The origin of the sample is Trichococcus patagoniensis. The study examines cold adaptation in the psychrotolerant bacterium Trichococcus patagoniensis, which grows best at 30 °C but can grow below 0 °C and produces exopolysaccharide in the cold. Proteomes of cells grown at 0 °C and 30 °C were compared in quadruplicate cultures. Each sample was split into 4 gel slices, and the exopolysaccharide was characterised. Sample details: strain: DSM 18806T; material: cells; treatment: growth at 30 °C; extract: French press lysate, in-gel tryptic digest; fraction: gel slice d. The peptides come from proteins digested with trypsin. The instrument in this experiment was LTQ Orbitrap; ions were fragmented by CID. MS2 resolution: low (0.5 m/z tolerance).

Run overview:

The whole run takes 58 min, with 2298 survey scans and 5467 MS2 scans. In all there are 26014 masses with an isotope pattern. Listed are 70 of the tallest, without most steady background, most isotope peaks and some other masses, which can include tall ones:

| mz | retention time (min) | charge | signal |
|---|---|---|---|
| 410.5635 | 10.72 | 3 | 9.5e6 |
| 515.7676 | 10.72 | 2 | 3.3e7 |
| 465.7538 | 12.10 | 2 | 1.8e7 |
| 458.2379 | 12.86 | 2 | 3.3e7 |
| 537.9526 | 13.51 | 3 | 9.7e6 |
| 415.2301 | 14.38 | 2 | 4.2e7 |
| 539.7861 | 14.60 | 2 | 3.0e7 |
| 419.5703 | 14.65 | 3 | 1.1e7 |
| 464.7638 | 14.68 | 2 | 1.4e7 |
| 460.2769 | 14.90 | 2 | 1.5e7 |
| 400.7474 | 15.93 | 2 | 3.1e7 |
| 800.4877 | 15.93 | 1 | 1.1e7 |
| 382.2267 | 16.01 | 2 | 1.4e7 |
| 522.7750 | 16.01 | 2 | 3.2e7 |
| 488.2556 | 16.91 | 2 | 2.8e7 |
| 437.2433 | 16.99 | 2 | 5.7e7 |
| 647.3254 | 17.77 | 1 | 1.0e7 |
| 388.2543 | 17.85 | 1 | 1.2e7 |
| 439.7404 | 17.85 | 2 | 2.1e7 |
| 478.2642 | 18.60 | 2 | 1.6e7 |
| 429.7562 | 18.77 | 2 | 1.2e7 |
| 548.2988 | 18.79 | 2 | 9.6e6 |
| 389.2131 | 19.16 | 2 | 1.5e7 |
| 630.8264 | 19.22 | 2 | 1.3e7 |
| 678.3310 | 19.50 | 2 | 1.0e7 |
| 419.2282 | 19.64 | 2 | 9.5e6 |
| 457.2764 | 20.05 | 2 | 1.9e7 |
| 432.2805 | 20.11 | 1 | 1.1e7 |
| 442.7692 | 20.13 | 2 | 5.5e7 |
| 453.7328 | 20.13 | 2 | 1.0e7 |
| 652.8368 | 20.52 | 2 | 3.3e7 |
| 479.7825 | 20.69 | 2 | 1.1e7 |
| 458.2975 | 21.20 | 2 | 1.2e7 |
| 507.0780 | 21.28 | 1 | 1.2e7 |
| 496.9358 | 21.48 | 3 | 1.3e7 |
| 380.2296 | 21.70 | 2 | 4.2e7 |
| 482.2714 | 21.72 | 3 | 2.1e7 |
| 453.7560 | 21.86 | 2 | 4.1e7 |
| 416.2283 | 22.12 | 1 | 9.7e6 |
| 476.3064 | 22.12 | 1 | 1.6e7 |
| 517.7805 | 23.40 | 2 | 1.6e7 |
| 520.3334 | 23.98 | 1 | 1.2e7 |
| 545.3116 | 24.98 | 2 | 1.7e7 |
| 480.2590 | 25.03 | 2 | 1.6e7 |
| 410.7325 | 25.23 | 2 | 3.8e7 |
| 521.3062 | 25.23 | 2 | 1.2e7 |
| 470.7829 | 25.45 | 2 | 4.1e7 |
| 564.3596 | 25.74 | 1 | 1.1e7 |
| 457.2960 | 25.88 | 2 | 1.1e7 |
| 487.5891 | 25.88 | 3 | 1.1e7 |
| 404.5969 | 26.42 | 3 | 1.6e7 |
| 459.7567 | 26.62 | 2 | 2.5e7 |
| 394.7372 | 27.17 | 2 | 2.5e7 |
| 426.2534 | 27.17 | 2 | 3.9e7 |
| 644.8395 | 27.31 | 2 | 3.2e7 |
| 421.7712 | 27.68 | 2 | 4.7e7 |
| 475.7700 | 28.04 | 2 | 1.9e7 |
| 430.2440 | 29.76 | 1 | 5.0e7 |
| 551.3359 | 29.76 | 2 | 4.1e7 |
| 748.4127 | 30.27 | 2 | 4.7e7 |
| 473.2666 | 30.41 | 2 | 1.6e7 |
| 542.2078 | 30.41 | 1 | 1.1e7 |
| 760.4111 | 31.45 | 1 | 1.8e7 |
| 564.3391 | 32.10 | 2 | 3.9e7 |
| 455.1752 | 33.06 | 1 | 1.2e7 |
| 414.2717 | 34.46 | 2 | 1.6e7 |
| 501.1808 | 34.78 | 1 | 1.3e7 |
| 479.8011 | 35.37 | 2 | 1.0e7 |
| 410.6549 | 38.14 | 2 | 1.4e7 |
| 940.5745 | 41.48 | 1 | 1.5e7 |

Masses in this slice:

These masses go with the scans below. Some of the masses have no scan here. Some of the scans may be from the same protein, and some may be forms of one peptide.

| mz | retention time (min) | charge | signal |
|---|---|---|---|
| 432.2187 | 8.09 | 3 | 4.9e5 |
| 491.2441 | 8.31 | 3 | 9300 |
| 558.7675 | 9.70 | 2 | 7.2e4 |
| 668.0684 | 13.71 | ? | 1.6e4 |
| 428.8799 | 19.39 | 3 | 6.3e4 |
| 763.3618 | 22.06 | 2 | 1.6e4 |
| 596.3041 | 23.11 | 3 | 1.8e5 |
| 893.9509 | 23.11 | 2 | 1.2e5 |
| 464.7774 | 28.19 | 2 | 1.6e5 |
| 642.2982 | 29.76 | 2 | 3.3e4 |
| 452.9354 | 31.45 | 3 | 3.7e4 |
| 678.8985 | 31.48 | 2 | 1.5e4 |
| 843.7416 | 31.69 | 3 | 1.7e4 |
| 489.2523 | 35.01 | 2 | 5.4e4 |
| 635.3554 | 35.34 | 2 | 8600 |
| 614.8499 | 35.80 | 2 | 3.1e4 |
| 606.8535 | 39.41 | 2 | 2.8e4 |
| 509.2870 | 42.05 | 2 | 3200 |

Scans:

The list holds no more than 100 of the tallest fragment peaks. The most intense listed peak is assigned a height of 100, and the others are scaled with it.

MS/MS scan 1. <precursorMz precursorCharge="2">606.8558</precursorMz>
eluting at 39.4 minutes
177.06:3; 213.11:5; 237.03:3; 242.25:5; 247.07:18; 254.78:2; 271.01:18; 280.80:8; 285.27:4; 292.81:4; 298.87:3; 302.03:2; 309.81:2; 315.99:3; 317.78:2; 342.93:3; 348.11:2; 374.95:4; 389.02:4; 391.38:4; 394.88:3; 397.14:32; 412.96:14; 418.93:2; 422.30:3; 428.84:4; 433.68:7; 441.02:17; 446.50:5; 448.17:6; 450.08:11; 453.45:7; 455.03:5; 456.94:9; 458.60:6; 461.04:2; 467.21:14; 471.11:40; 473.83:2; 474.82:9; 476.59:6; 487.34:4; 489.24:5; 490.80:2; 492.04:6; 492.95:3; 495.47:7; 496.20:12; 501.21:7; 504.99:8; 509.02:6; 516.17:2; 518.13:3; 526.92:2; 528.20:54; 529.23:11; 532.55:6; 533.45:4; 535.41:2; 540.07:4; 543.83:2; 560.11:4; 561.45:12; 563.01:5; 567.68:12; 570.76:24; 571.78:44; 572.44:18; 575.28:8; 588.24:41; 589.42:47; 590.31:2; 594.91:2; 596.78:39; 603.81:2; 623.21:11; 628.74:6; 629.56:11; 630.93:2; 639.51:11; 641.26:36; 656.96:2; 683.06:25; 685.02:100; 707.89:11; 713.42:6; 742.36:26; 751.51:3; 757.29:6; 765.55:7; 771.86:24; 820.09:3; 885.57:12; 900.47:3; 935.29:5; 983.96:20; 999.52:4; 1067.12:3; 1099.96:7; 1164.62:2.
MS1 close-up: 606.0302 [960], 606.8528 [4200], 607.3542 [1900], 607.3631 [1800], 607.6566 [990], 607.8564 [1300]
Shortlist: {"IDVLMLGPQVK": "99%"}
Source protein: PTS system cellobiose-specific IIB component (C8U37_12055, A0A2T5IDC5)
Peak annotations: [(441.02, "b4"), (471.11, "y4"), (528.20, "y5"), (529.23, "y5 iso1"), (572.44, "b5"), (641.26, "y6"), (685.02, "b6"), (742.36, "b7"), (885.57, "y8")]

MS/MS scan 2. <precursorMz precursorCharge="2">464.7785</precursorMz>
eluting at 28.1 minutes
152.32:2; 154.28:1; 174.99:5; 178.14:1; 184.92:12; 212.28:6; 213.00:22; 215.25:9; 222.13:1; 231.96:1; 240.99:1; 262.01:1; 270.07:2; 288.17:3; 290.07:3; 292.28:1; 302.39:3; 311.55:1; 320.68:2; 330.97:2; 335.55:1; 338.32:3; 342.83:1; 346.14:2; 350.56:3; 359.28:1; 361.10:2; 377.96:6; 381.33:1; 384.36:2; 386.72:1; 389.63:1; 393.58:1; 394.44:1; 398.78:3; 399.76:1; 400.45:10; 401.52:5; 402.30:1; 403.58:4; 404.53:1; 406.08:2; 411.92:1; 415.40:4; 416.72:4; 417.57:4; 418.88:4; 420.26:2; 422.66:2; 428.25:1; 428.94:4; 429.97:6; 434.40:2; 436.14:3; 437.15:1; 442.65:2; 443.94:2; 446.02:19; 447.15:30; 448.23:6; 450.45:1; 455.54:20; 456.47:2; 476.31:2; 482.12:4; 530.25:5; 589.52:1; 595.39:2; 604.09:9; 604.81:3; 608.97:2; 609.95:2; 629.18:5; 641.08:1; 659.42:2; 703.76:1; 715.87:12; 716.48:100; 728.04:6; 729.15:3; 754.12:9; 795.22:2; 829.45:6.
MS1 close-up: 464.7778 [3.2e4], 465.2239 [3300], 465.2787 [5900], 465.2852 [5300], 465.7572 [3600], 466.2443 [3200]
Shortlist: {"VIGEELIR": "99%"}
Source protein: BREX system P-loop protein BrxC (C8U37_11465, A0A2T5IHR1)
Peak annotations: [(174.99, "y1"), (184.92, "a2"), (213.00, "b2"), (288.17, "y2"), (455.54, "p-H2O^2"), (530.25, "y4"), (716.48, "y6"), (754.12, "b7"), (829.45, "y7")]

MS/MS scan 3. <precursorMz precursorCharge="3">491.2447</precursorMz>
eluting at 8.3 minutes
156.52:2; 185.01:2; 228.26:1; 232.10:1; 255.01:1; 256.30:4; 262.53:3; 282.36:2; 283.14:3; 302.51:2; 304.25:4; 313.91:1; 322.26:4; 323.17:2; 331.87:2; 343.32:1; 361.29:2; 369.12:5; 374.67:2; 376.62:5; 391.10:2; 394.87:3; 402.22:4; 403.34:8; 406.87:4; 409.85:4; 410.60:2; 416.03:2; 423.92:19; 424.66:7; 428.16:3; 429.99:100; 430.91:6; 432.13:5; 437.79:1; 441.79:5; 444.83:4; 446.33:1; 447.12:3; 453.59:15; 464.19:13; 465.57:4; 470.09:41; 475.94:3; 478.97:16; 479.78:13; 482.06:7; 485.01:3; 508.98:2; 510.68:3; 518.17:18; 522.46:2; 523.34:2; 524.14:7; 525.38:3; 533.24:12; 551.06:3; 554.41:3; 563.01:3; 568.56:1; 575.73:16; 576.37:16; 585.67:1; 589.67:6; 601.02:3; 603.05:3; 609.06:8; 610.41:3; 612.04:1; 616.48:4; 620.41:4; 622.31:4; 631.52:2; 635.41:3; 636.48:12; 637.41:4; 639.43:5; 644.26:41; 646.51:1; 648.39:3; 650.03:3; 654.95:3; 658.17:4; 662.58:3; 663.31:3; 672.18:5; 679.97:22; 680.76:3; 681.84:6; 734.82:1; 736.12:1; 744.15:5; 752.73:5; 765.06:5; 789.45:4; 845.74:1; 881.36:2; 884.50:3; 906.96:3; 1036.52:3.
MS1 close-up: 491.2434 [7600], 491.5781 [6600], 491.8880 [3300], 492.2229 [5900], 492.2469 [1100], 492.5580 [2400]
Shortlist: {"IAHDSPNKSDIM[Oxidation]K": "99%"}
Source protein: Phosphatidylglycerophosphatase A (C8U37_112113, A0A2T5IJ35)
Peak annotations: [(185.01, "b2"), (322.26, "b3"), (429.99, "y11^3"), (453.59, "y12^3"), (518.17, "y9^2"), (533.24, "b10^2"), (575.73, "y10^2"), (644.26, "y11^2"), (679.97, "y12^2")]

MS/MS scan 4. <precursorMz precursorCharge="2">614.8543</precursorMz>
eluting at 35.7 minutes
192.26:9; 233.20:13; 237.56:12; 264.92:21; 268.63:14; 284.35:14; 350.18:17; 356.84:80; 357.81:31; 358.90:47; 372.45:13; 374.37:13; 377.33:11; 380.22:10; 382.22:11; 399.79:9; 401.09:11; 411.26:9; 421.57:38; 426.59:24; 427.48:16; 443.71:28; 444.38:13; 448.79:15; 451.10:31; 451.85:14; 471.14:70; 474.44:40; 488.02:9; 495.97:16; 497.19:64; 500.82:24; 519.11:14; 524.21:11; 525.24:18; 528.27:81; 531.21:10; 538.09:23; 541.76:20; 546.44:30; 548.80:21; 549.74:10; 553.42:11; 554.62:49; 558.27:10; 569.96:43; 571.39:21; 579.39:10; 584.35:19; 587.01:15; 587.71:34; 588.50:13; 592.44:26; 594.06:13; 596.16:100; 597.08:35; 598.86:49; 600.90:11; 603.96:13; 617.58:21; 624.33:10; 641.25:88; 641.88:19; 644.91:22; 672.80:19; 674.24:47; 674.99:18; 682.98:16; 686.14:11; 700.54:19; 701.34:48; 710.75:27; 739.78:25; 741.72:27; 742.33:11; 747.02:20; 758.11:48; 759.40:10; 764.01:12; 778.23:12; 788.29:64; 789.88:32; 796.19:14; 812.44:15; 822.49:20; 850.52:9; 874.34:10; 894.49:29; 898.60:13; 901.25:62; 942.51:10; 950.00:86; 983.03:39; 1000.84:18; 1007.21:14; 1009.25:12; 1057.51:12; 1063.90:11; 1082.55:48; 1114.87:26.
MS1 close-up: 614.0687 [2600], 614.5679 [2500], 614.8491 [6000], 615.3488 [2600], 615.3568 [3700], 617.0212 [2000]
Relative to scan 1, this peptide measures about 16.00 Da heavier. Shared peaks include that scan's y4, y5 and y6. Shifted by that mass: that scan's b6 to 701.34, b7 to 758.11, y8 to 901.25.
Shortlist: {"IDVLM[Oxidation]LGPQVK": "99%"}
Source protein: PTS system cellobiose-specific IIB component (C8U37_12055, A0A2T5IDC5)
Peak annotations: [(451.10, "y8^2"), (471.14, "y4"), (500.82, "y9^2"), (528.27, "y5"), (641.25, "y6"), (701.34, "b6"), (758.11, "b7"), (788.29, "y7"), (901.25, "y8"), (1082.55, "b10")]

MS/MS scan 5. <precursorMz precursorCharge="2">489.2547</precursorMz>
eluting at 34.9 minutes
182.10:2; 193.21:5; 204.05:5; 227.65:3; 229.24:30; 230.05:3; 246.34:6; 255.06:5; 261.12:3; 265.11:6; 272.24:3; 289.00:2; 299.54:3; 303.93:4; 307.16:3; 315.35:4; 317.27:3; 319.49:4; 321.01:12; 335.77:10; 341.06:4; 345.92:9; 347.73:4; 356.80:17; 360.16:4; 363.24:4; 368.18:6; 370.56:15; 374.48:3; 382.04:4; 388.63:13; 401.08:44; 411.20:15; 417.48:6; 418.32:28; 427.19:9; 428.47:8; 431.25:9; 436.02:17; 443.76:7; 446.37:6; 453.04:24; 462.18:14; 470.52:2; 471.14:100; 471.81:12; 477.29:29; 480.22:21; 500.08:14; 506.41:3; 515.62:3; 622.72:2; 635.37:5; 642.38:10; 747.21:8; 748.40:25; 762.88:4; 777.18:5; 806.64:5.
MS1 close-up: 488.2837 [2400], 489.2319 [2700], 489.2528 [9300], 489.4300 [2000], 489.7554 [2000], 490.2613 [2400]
Shortlist: unidentified

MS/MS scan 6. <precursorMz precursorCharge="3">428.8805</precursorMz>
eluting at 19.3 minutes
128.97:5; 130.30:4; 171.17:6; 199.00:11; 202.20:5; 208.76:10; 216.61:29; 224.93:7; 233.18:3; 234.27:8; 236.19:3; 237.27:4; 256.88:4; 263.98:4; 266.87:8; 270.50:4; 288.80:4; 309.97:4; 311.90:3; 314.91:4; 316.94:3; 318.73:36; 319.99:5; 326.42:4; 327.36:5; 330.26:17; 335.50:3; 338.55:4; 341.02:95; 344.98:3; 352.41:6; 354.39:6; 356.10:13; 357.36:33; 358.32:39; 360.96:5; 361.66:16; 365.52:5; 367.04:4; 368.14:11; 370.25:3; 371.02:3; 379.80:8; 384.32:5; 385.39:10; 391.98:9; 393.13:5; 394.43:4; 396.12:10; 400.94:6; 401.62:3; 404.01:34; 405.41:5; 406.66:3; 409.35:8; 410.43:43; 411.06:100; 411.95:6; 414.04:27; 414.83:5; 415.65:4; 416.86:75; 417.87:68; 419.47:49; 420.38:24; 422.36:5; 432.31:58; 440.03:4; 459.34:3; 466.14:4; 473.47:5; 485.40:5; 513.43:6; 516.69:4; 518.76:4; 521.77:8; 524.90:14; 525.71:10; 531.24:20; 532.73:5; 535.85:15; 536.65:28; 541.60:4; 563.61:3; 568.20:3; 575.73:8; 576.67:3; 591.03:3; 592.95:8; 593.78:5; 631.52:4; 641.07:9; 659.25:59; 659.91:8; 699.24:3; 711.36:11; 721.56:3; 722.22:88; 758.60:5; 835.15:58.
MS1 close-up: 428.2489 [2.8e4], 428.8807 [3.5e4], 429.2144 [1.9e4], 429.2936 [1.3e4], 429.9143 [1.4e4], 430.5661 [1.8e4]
Shortlist: {"EINHMDIPTSK": "35%"}
Source protein: BREX system P-loop protein BrxC (C8U37_11465, A0A2T5IHR1), if the peptide is right
Peak annotations: [(216.61, "y4^2"), (234.27, "y2"), (357.36, "b3"), (361.66, "b6-H2O^2"), (396.12, "y7^2"), (432.31, "y4"), (521.77, "y9^2")]

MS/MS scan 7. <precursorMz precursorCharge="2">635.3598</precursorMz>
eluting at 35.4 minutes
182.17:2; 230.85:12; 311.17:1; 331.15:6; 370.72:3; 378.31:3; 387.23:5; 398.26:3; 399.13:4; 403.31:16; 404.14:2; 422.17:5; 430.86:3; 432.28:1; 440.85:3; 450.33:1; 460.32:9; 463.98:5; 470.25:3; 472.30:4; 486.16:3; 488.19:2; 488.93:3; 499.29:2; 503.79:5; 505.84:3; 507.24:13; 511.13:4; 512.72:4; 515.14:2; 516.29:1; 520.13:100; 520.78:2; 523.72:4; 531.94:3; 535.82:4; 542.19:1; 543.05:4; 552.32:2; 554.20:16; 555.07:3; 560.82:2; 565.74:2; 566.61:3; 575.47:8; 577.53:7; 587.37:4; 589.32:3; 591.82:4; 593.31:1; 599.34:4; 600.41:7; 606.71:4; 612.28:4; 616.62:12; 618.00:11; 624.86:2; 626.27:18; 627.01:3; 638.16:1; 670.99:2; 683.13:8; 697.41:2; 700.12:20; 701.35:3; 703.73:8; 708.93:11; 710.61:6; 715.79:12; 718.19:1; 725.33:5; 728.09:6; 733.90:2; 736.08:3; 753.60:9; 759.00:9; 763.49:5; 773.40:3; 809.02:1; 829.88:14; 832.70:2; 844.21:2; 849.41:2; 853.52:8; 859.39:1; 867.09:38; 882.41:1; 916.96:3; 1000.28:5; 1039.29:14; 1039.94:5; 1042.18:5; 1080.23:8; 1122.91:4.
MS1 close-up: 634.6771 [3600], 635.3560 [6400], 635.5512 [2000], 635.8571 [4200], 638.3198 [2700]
Shortlist: unassigned

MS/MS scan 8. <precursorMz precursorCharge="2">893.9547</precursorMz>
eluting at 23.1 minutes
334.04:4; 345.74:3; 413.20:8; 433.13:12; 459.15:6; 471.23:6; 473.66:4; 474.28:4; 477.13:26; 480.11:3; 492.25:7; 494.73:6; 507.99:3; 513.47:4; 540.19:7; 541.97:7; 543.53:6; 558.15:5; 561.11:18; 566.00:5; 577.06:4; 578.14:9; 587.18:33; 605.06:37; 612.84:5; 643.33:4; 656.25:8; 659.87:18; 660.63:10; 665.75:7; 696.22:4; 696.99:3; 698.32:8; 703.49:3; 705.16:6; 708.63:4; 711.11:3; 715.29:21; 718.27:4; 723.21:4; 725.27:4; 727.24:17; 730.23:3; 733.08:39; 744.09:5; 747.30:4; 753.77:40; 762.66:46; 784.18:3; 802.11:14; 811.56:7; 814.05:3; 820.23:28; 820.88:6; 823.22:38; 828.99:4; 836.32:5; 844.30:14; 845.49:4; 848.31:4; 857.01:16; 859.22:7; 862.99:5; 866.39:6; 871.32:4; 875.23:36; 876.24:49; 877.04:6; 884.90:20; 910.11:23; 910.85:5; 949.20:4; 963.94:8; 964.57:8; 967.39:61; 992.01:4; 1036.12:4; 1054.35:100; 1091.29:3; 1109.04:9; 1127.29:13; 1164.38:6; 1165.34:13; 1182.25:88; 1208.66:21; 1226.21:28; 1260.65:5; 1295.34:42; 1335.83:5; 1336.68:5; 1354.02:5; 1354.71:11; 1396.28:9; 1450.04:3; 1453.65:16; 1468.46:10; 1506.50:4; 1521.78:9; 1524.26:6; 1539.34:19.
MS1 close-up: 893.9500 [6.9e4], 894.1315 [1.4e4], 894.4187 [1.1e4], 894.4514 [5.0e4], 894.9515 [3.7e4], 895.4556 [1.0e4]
Shortlist: {"VYAGTLQSGSYVQNATK": "99%"}
Source protein: Elongation factor G (fusA, A0A2T5IP98)
Peak annotations: [(334.04, "b3"), (433.13, "y4"), (561.11, "y5"), (577.06, "a6"), (587.18, "b6-H2O"), (605.06, "b6"), (705.16, "a7"), (715.29, "b7-H2O"), (727.24, "y14^2"), (733.08, "b7"), (753.77, "y15-H2O^2"), (762.66, "y15^2"), (802.11, "b8-H2O"), (820.23, "b8"), (823.22, "y7"), (844.30, "y16^2"), (859.22, "b9-H2O"), (884.90, "p-H2O^2"), (910.11, "y8"), (949.20, "y9-H2O"), (967.39, "y9"), (1054.35, "y10"), (1127.29, "b11"), (1164.38, "y11-H2O"), (1165.34, "y11-NH3"), (1182.25, "y11"), (1226.21, "b12"), (1295.34, "y12"), (1396.28, "y13"), (1453.65, "y14"), (1468.46, "b14"), (1506.50, "y15-H2O"), (1539.34, "b15")]

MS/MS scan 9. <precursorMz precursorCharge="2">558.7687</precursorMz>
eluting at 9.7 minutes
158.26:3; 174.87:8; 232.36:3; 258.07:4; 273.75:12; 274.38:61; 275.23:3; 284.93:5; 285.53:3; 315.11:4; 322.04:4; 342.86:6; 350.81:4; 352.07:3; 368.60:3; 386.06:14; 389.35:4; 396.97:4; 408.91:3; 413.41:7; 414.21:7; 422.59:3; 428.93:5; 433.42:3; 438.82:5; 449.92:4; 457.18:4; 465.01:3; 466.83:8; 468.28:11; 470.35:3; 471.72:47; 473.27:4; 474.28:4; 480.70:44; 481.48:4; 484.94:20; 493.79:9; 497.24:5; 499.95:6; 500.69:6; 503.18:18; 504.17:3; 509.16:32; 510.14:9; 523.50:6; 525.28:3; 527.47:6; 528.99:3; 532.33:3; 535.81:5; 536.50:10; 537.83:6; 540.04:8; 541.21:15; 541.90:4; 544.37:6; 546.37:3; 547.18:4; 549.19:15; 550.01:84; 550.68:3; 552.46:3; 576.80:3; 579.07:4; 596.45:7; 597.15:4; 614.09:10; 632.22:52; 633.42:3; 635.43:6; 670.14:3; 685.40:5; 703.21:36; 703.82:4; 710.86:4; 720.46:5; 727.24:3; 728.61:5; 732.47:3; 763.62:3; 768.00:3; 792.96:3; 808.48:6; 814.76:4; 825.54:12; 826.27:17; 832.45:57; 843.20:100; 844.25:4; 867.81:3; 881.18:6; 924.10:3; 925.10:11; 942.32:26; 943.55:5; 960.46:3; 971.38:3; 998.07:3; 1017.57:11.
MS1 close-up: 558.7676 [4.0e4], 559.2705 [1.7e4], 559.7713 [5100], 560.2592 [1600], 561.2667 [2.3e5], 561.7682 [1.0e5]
Shortlist: {"VGQEAENDVR": "99%"}
Source protein: BREX system P-loop protein BrxC (C8U37_11465, A0A2T5IHR1)
Peak annotations: [(174.87, "y1"), (274.38, "y2"), (284.93, "b3"), (386.06, "a4"), (414.21, "b4"), (468.28, "b5-NH3"), (480.70, "y8^2"), (503.18, "y4"), (504.17, "y4 iso1"), (509.16, "y9^2"), (550.01, "p-H2O^2"), (597.15, "b6-NH3"), (614.09, "b6"), (632.22, "y5"), (633.42, "y5 iso1"), (703.21, "y6"), (826.27, "b8-NH3"), (832.45, "y7"), (843.20, "b8"), (844.25, "b8 iso1"), (942.32, "b9"), (1017.57, "y9")]

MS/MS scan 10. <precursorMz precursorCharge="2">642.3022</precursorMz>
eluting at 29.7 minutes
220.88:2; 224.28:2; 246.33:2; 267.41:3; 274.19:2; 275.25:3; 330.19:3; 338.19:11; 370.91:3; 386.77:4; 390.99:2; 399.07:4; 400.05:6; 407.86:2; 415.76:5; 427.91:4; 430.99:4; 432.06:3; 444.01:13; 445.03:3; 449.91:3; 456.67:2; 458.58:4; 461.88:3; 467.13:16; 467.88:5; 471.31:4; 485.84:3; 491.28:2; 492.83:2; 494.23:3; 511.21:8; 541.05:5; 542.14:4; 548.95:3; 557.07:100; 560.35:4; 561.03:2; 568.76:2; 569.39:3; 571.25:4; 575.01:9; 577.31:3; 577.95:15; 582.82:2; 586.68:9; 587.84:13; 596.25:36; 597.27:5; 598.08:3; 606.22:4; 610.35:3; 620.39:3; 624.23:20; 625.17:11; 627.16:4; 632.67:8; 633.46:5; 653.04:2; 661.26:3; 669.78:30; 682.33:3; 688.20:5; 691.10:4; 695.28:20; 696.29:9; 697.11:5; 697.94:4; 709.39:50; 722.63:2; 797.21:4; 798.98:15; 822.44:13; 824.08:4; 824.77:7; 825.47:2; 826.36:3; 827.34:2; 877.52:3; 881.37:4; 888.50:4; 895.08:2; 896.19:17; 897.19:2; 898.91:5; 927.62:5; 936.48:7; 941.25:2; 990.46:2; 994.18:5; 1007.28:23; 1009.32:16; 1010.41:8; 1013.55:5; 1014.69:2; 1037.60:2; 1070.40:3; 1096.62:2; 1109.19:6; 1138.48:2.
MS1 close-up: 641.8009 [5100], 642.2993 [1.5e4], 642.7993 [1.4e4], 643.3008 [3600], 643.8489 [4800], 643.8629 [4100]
Shortlist: {"EM[Oxidation]ANLLEEYR": "99%"}
Source protein: BREX system P-loop protein BrxC (C8U37_11465, A0A2T5IHR1)
Peak annotations: [(330.19, "b3-H2O"), (338.19, "y2"), (444.01, "b4-H2O"), (445.03, "b4-H2O iso1"), (467.13, "y3"), (577.95, "y9^2"), (596.25, "y4"), (597.27, "y4 iso1"), (709.39, "y5"), (822.44, "y6"), (936.48, "y7"), (990.46, "y8-NH3")]

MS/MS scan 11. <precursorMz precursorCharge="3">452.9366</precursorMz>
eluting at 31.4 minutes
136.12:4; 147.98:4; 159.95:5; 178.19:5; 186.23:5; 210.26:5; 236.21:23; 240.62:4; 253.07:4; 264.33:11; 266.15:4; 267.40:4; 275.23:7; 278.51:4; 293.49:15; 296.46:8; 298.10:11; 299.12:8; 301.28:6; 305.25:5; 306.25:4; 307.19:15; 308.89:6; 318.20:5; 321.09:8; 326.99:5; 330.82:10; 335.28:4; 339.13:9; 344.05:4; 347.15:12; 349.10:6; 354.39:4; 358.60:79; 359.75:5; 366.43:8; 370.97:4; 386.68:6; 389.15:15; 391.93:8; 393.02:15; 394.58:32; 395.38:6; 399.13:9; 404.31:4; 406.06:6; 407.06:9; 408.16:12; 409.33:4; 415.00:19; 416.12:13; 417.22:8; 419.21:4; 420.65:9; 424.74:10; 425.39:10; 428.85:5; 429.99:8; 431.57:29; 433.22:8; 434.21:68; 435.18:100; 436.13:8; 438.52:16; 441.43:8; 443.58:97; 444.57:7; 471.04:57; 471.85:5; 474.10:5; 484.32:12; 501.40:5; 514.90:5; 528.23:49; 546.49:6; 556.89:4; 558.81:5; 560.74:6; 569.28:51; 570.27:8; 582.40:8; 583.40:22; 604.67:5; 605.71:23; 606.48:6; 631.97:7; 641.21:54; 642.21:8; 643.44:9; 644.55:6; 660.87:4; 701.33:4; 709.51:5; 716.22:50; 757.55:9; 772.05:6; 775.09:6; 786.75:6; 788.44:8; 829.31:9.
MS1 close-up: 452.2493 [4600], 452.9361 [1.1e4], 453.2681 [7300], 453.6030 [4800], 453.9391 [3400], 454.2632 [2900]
Against scan 4, this peptide measures about 128.09 Da heavier. Shared peaks include scan 4's y4, y5, y6 and y7. Moved by the same mass: scan 4's b6 to 829.31 (b7 here).
Shortlist: {"KIDVLM[Oxidation]LGPQVK": "95%"}
Source protein: PTS system cellobiose-specific IIB component (C8U37_12055, A0A2T5IDC5)
Peak annotations: [(236.21, "y4^2"), (339.13, "b3-H2O"), (358.60, "b6^2"), (394.58, "y7^2"), (415.00, "b7^2"), (443.58, "b8^2"), (471.04, "y4"), (471.85, "y4 iso1"), (528.23, "y5"), (569.28, "b5"), (570.27, "b5 iso1"), (605.71, "b11^2 or y11-H2O^2"), (641.21, "y6"), (642.21, "y6 iso1"), (716.22, "b6"), (788.44, "y7"), (829.31, "b7")]

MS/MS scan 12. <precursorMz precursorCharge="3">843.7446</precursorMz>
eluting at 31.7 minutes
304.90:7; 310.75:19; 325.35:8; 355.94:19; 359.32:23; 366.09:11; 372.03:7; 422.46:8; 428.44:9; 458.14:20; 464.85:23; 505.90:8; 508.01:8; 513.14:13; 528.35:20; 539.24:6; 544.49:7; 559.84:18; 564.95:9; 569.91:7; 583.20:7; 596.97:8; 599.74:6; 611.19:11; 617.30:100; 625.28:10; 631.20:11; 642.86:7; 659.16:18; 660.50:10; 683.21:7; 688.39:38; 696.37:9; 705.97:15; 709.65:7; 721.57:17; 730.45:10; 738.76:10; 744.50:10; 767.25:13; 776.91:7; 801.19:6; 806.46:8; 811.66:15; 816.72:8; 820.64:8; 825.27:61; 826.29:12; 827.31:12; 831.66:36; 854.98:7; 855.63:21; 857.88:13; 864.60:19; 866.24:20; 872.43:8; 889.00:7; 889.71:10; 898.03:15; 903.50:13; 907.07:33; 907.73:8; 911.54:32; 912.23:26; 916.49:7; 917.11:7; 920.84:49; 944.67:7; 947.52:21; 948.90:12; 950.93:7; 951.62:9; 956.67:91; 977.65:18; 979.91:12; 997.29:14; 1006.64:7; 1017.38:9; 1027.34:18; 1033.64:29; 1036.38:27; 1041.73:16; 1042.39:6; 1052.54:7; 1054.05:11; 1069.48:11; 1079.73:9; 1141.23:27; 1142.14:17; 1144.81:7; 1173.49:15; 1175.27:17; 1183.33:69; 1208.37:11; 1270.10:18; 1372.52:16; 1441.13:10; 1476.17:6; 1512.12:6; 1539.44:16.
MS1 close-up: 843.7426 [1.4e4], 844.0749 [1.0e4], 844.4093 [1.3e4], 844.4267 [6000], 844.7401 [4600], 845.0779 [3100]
Shortlist: {"ETVQNATYYINGSEASLAGNPTTK": "99%"}
Source protein: BREX system P-loop protein BrxC (C8U37_11465, A0A2T5IHR1)
Peak annotations: [(458.14, "b4"), (617.30, "y6"), (625.28, "b6-H2O"), (688.39, "y7"), (721.57, "b13^2 or y15-H2O^2"), (730.45, "y15^2"), (776.91, "b14-H2O^2"), (801.19, "y8"), (907.07, "b8"), (956.67, "b18^2"), (979.91, "y19^2"), (1033.64, "b20-H2O^2"), (1036.38, "y20^2"), (1052.54, "b9-H2O"), (1183.33, "b10 or b23-H2O^2")]

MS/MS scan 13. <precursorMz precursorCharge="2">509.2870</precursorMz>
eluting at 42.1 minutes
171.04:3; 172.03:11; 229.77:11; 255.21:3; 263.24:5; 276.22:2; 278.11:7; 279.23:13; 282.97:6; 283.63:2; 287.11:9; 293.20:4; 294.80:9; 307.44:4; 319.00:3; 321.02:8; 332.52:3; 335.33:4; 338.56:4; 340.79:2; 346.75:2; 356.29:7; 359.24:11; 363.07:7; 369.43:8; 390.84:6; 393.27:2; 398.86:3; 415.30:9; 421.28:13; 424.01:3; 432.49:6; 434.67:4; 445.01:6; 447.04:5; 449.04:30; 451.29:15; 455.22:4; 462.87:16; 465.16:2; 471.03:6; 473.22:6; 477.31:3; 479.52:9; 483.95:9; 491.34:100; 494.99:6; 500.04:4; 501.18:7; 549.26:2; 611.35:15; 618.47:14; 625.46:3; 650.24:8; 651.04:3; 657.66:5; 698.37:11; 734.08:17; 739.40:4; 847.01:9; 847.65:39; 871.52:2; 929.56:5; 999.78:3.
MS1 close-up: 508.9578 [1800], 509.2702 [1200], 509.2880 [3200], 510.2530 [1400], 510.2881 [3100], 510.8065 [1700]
Shortlist: {"GIIDLVEMK": "95%"}
Source protein: Elongation factor G (fusA, A0A2T5IP98)
Peak annotations: [(171.04, "b2"), (278.11, "y2"), (415.30, "y7-H2O^2"), (611.35, "b6"), (847.65, "y7"), (871.52, "b8")]

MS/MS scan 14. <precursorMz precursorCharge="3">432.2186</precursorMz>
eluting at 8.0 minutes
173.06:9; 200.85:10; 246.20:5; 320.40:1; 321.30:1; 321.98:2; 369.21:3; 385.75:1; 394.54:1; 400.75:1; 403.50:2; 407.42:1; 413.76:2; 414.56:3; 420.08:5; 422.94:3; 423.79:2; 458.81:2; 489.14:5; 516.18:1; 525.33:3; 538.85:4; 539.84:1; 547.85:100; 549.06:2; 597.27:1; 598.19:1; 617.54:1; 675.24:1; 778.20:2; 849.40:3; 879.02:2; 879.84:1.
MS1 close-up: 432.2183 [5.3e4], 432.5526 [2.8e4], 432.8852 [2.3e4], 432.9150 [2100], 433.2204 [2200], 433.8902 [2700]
Shortlist: no confident match

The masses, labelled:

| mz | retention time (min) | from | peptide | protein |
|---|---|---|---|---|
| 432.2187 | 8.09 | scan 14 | not assigned | - |
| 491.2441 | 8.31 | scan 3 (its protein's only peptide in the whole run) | IAHDSPNKSDIM[Oxidation]K | Phosphatidylglycerophosphatase A (A0A2T5IJ35) (rests on one peptide) |
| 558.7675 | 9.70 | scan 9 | VGQEAENDVR | BREX system P-loop protein BrxC (A0A2T5IHR1) |
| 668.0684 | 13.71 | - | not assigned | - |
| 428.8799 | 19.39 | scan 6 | EINHMDIPTSK (only a guess) | BREX system P-loop protein BrxC (A0A2T5IHR1), if the peptide is right |
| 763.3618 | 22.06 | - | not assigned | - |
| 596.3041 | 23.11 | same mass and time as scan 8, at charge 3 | VYAGTLQSGSYVQNATK | fusA |
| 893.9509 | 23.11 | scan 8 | VYAGTLQSGSYVQNATK | fusA |
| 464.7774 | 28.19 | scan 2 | VIGEELIR | BREX system P-loop protein BrxC (A0A2T5IHR1) |
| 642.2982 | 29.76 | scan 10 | EM[Oxidation]ANLLEEYR | BREX system P-loop protein BrxC (A0A2T5IHR1) |
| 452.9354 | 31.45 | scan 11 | KIDVLM[Oxidation]LGPQVK | PTS system cellobiose-specific IIB component (A0A2T5IDC5) |
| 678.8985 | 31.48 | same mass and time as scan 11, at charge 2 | KIDVLM[Oxidation]LGPQVK | PTS system cellobiose-specific IIB component (A0A2T5IDC5) |
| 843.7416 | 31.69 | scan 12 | ETVQNATYYINGSEASLAGNPTTK | BREX system P-loop protein BrxC (A0A2T5IHR1) |
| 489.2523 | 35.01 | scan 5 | not assigned | - |
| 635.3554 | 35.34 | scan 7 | not assigned | - |
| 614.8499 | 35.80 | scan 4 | IDVLM[Oxidation]LGPQVK | PTS system cellobiose-specific IIB component (A0A2T5IDC5) |
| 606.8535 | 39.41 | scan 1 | IDVLMLGPQVK | PTS system cellobiose-specific IIB component (A0A2T5IDC5) |
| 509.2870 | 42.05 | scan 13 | GIIDLVEMK | fusA |

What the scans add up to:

- Scans 1, 4 and 11: 2 peptides of PTS system cellobiose-specific IIB component (C8U37_12055, A0A2T5IDC5). These scans cover residues 52-63 of its 106 residues.
- Scans 2, 9, 10 and 12: 4 peptides of BREX system P-loop protein BrxC (C8U37_11465, A0A2T5IHR1). These scans cover residues 21-30, 705-728, 867-874 and 910-919 of its 1206 residues. Scan 6 may belong here too.
- Scans 8 and 13: 2 peptides of Elongation factor G (fusA, A0A2T5IP98). These scans cover residues 175-183 and 330-346 of its 696 residues.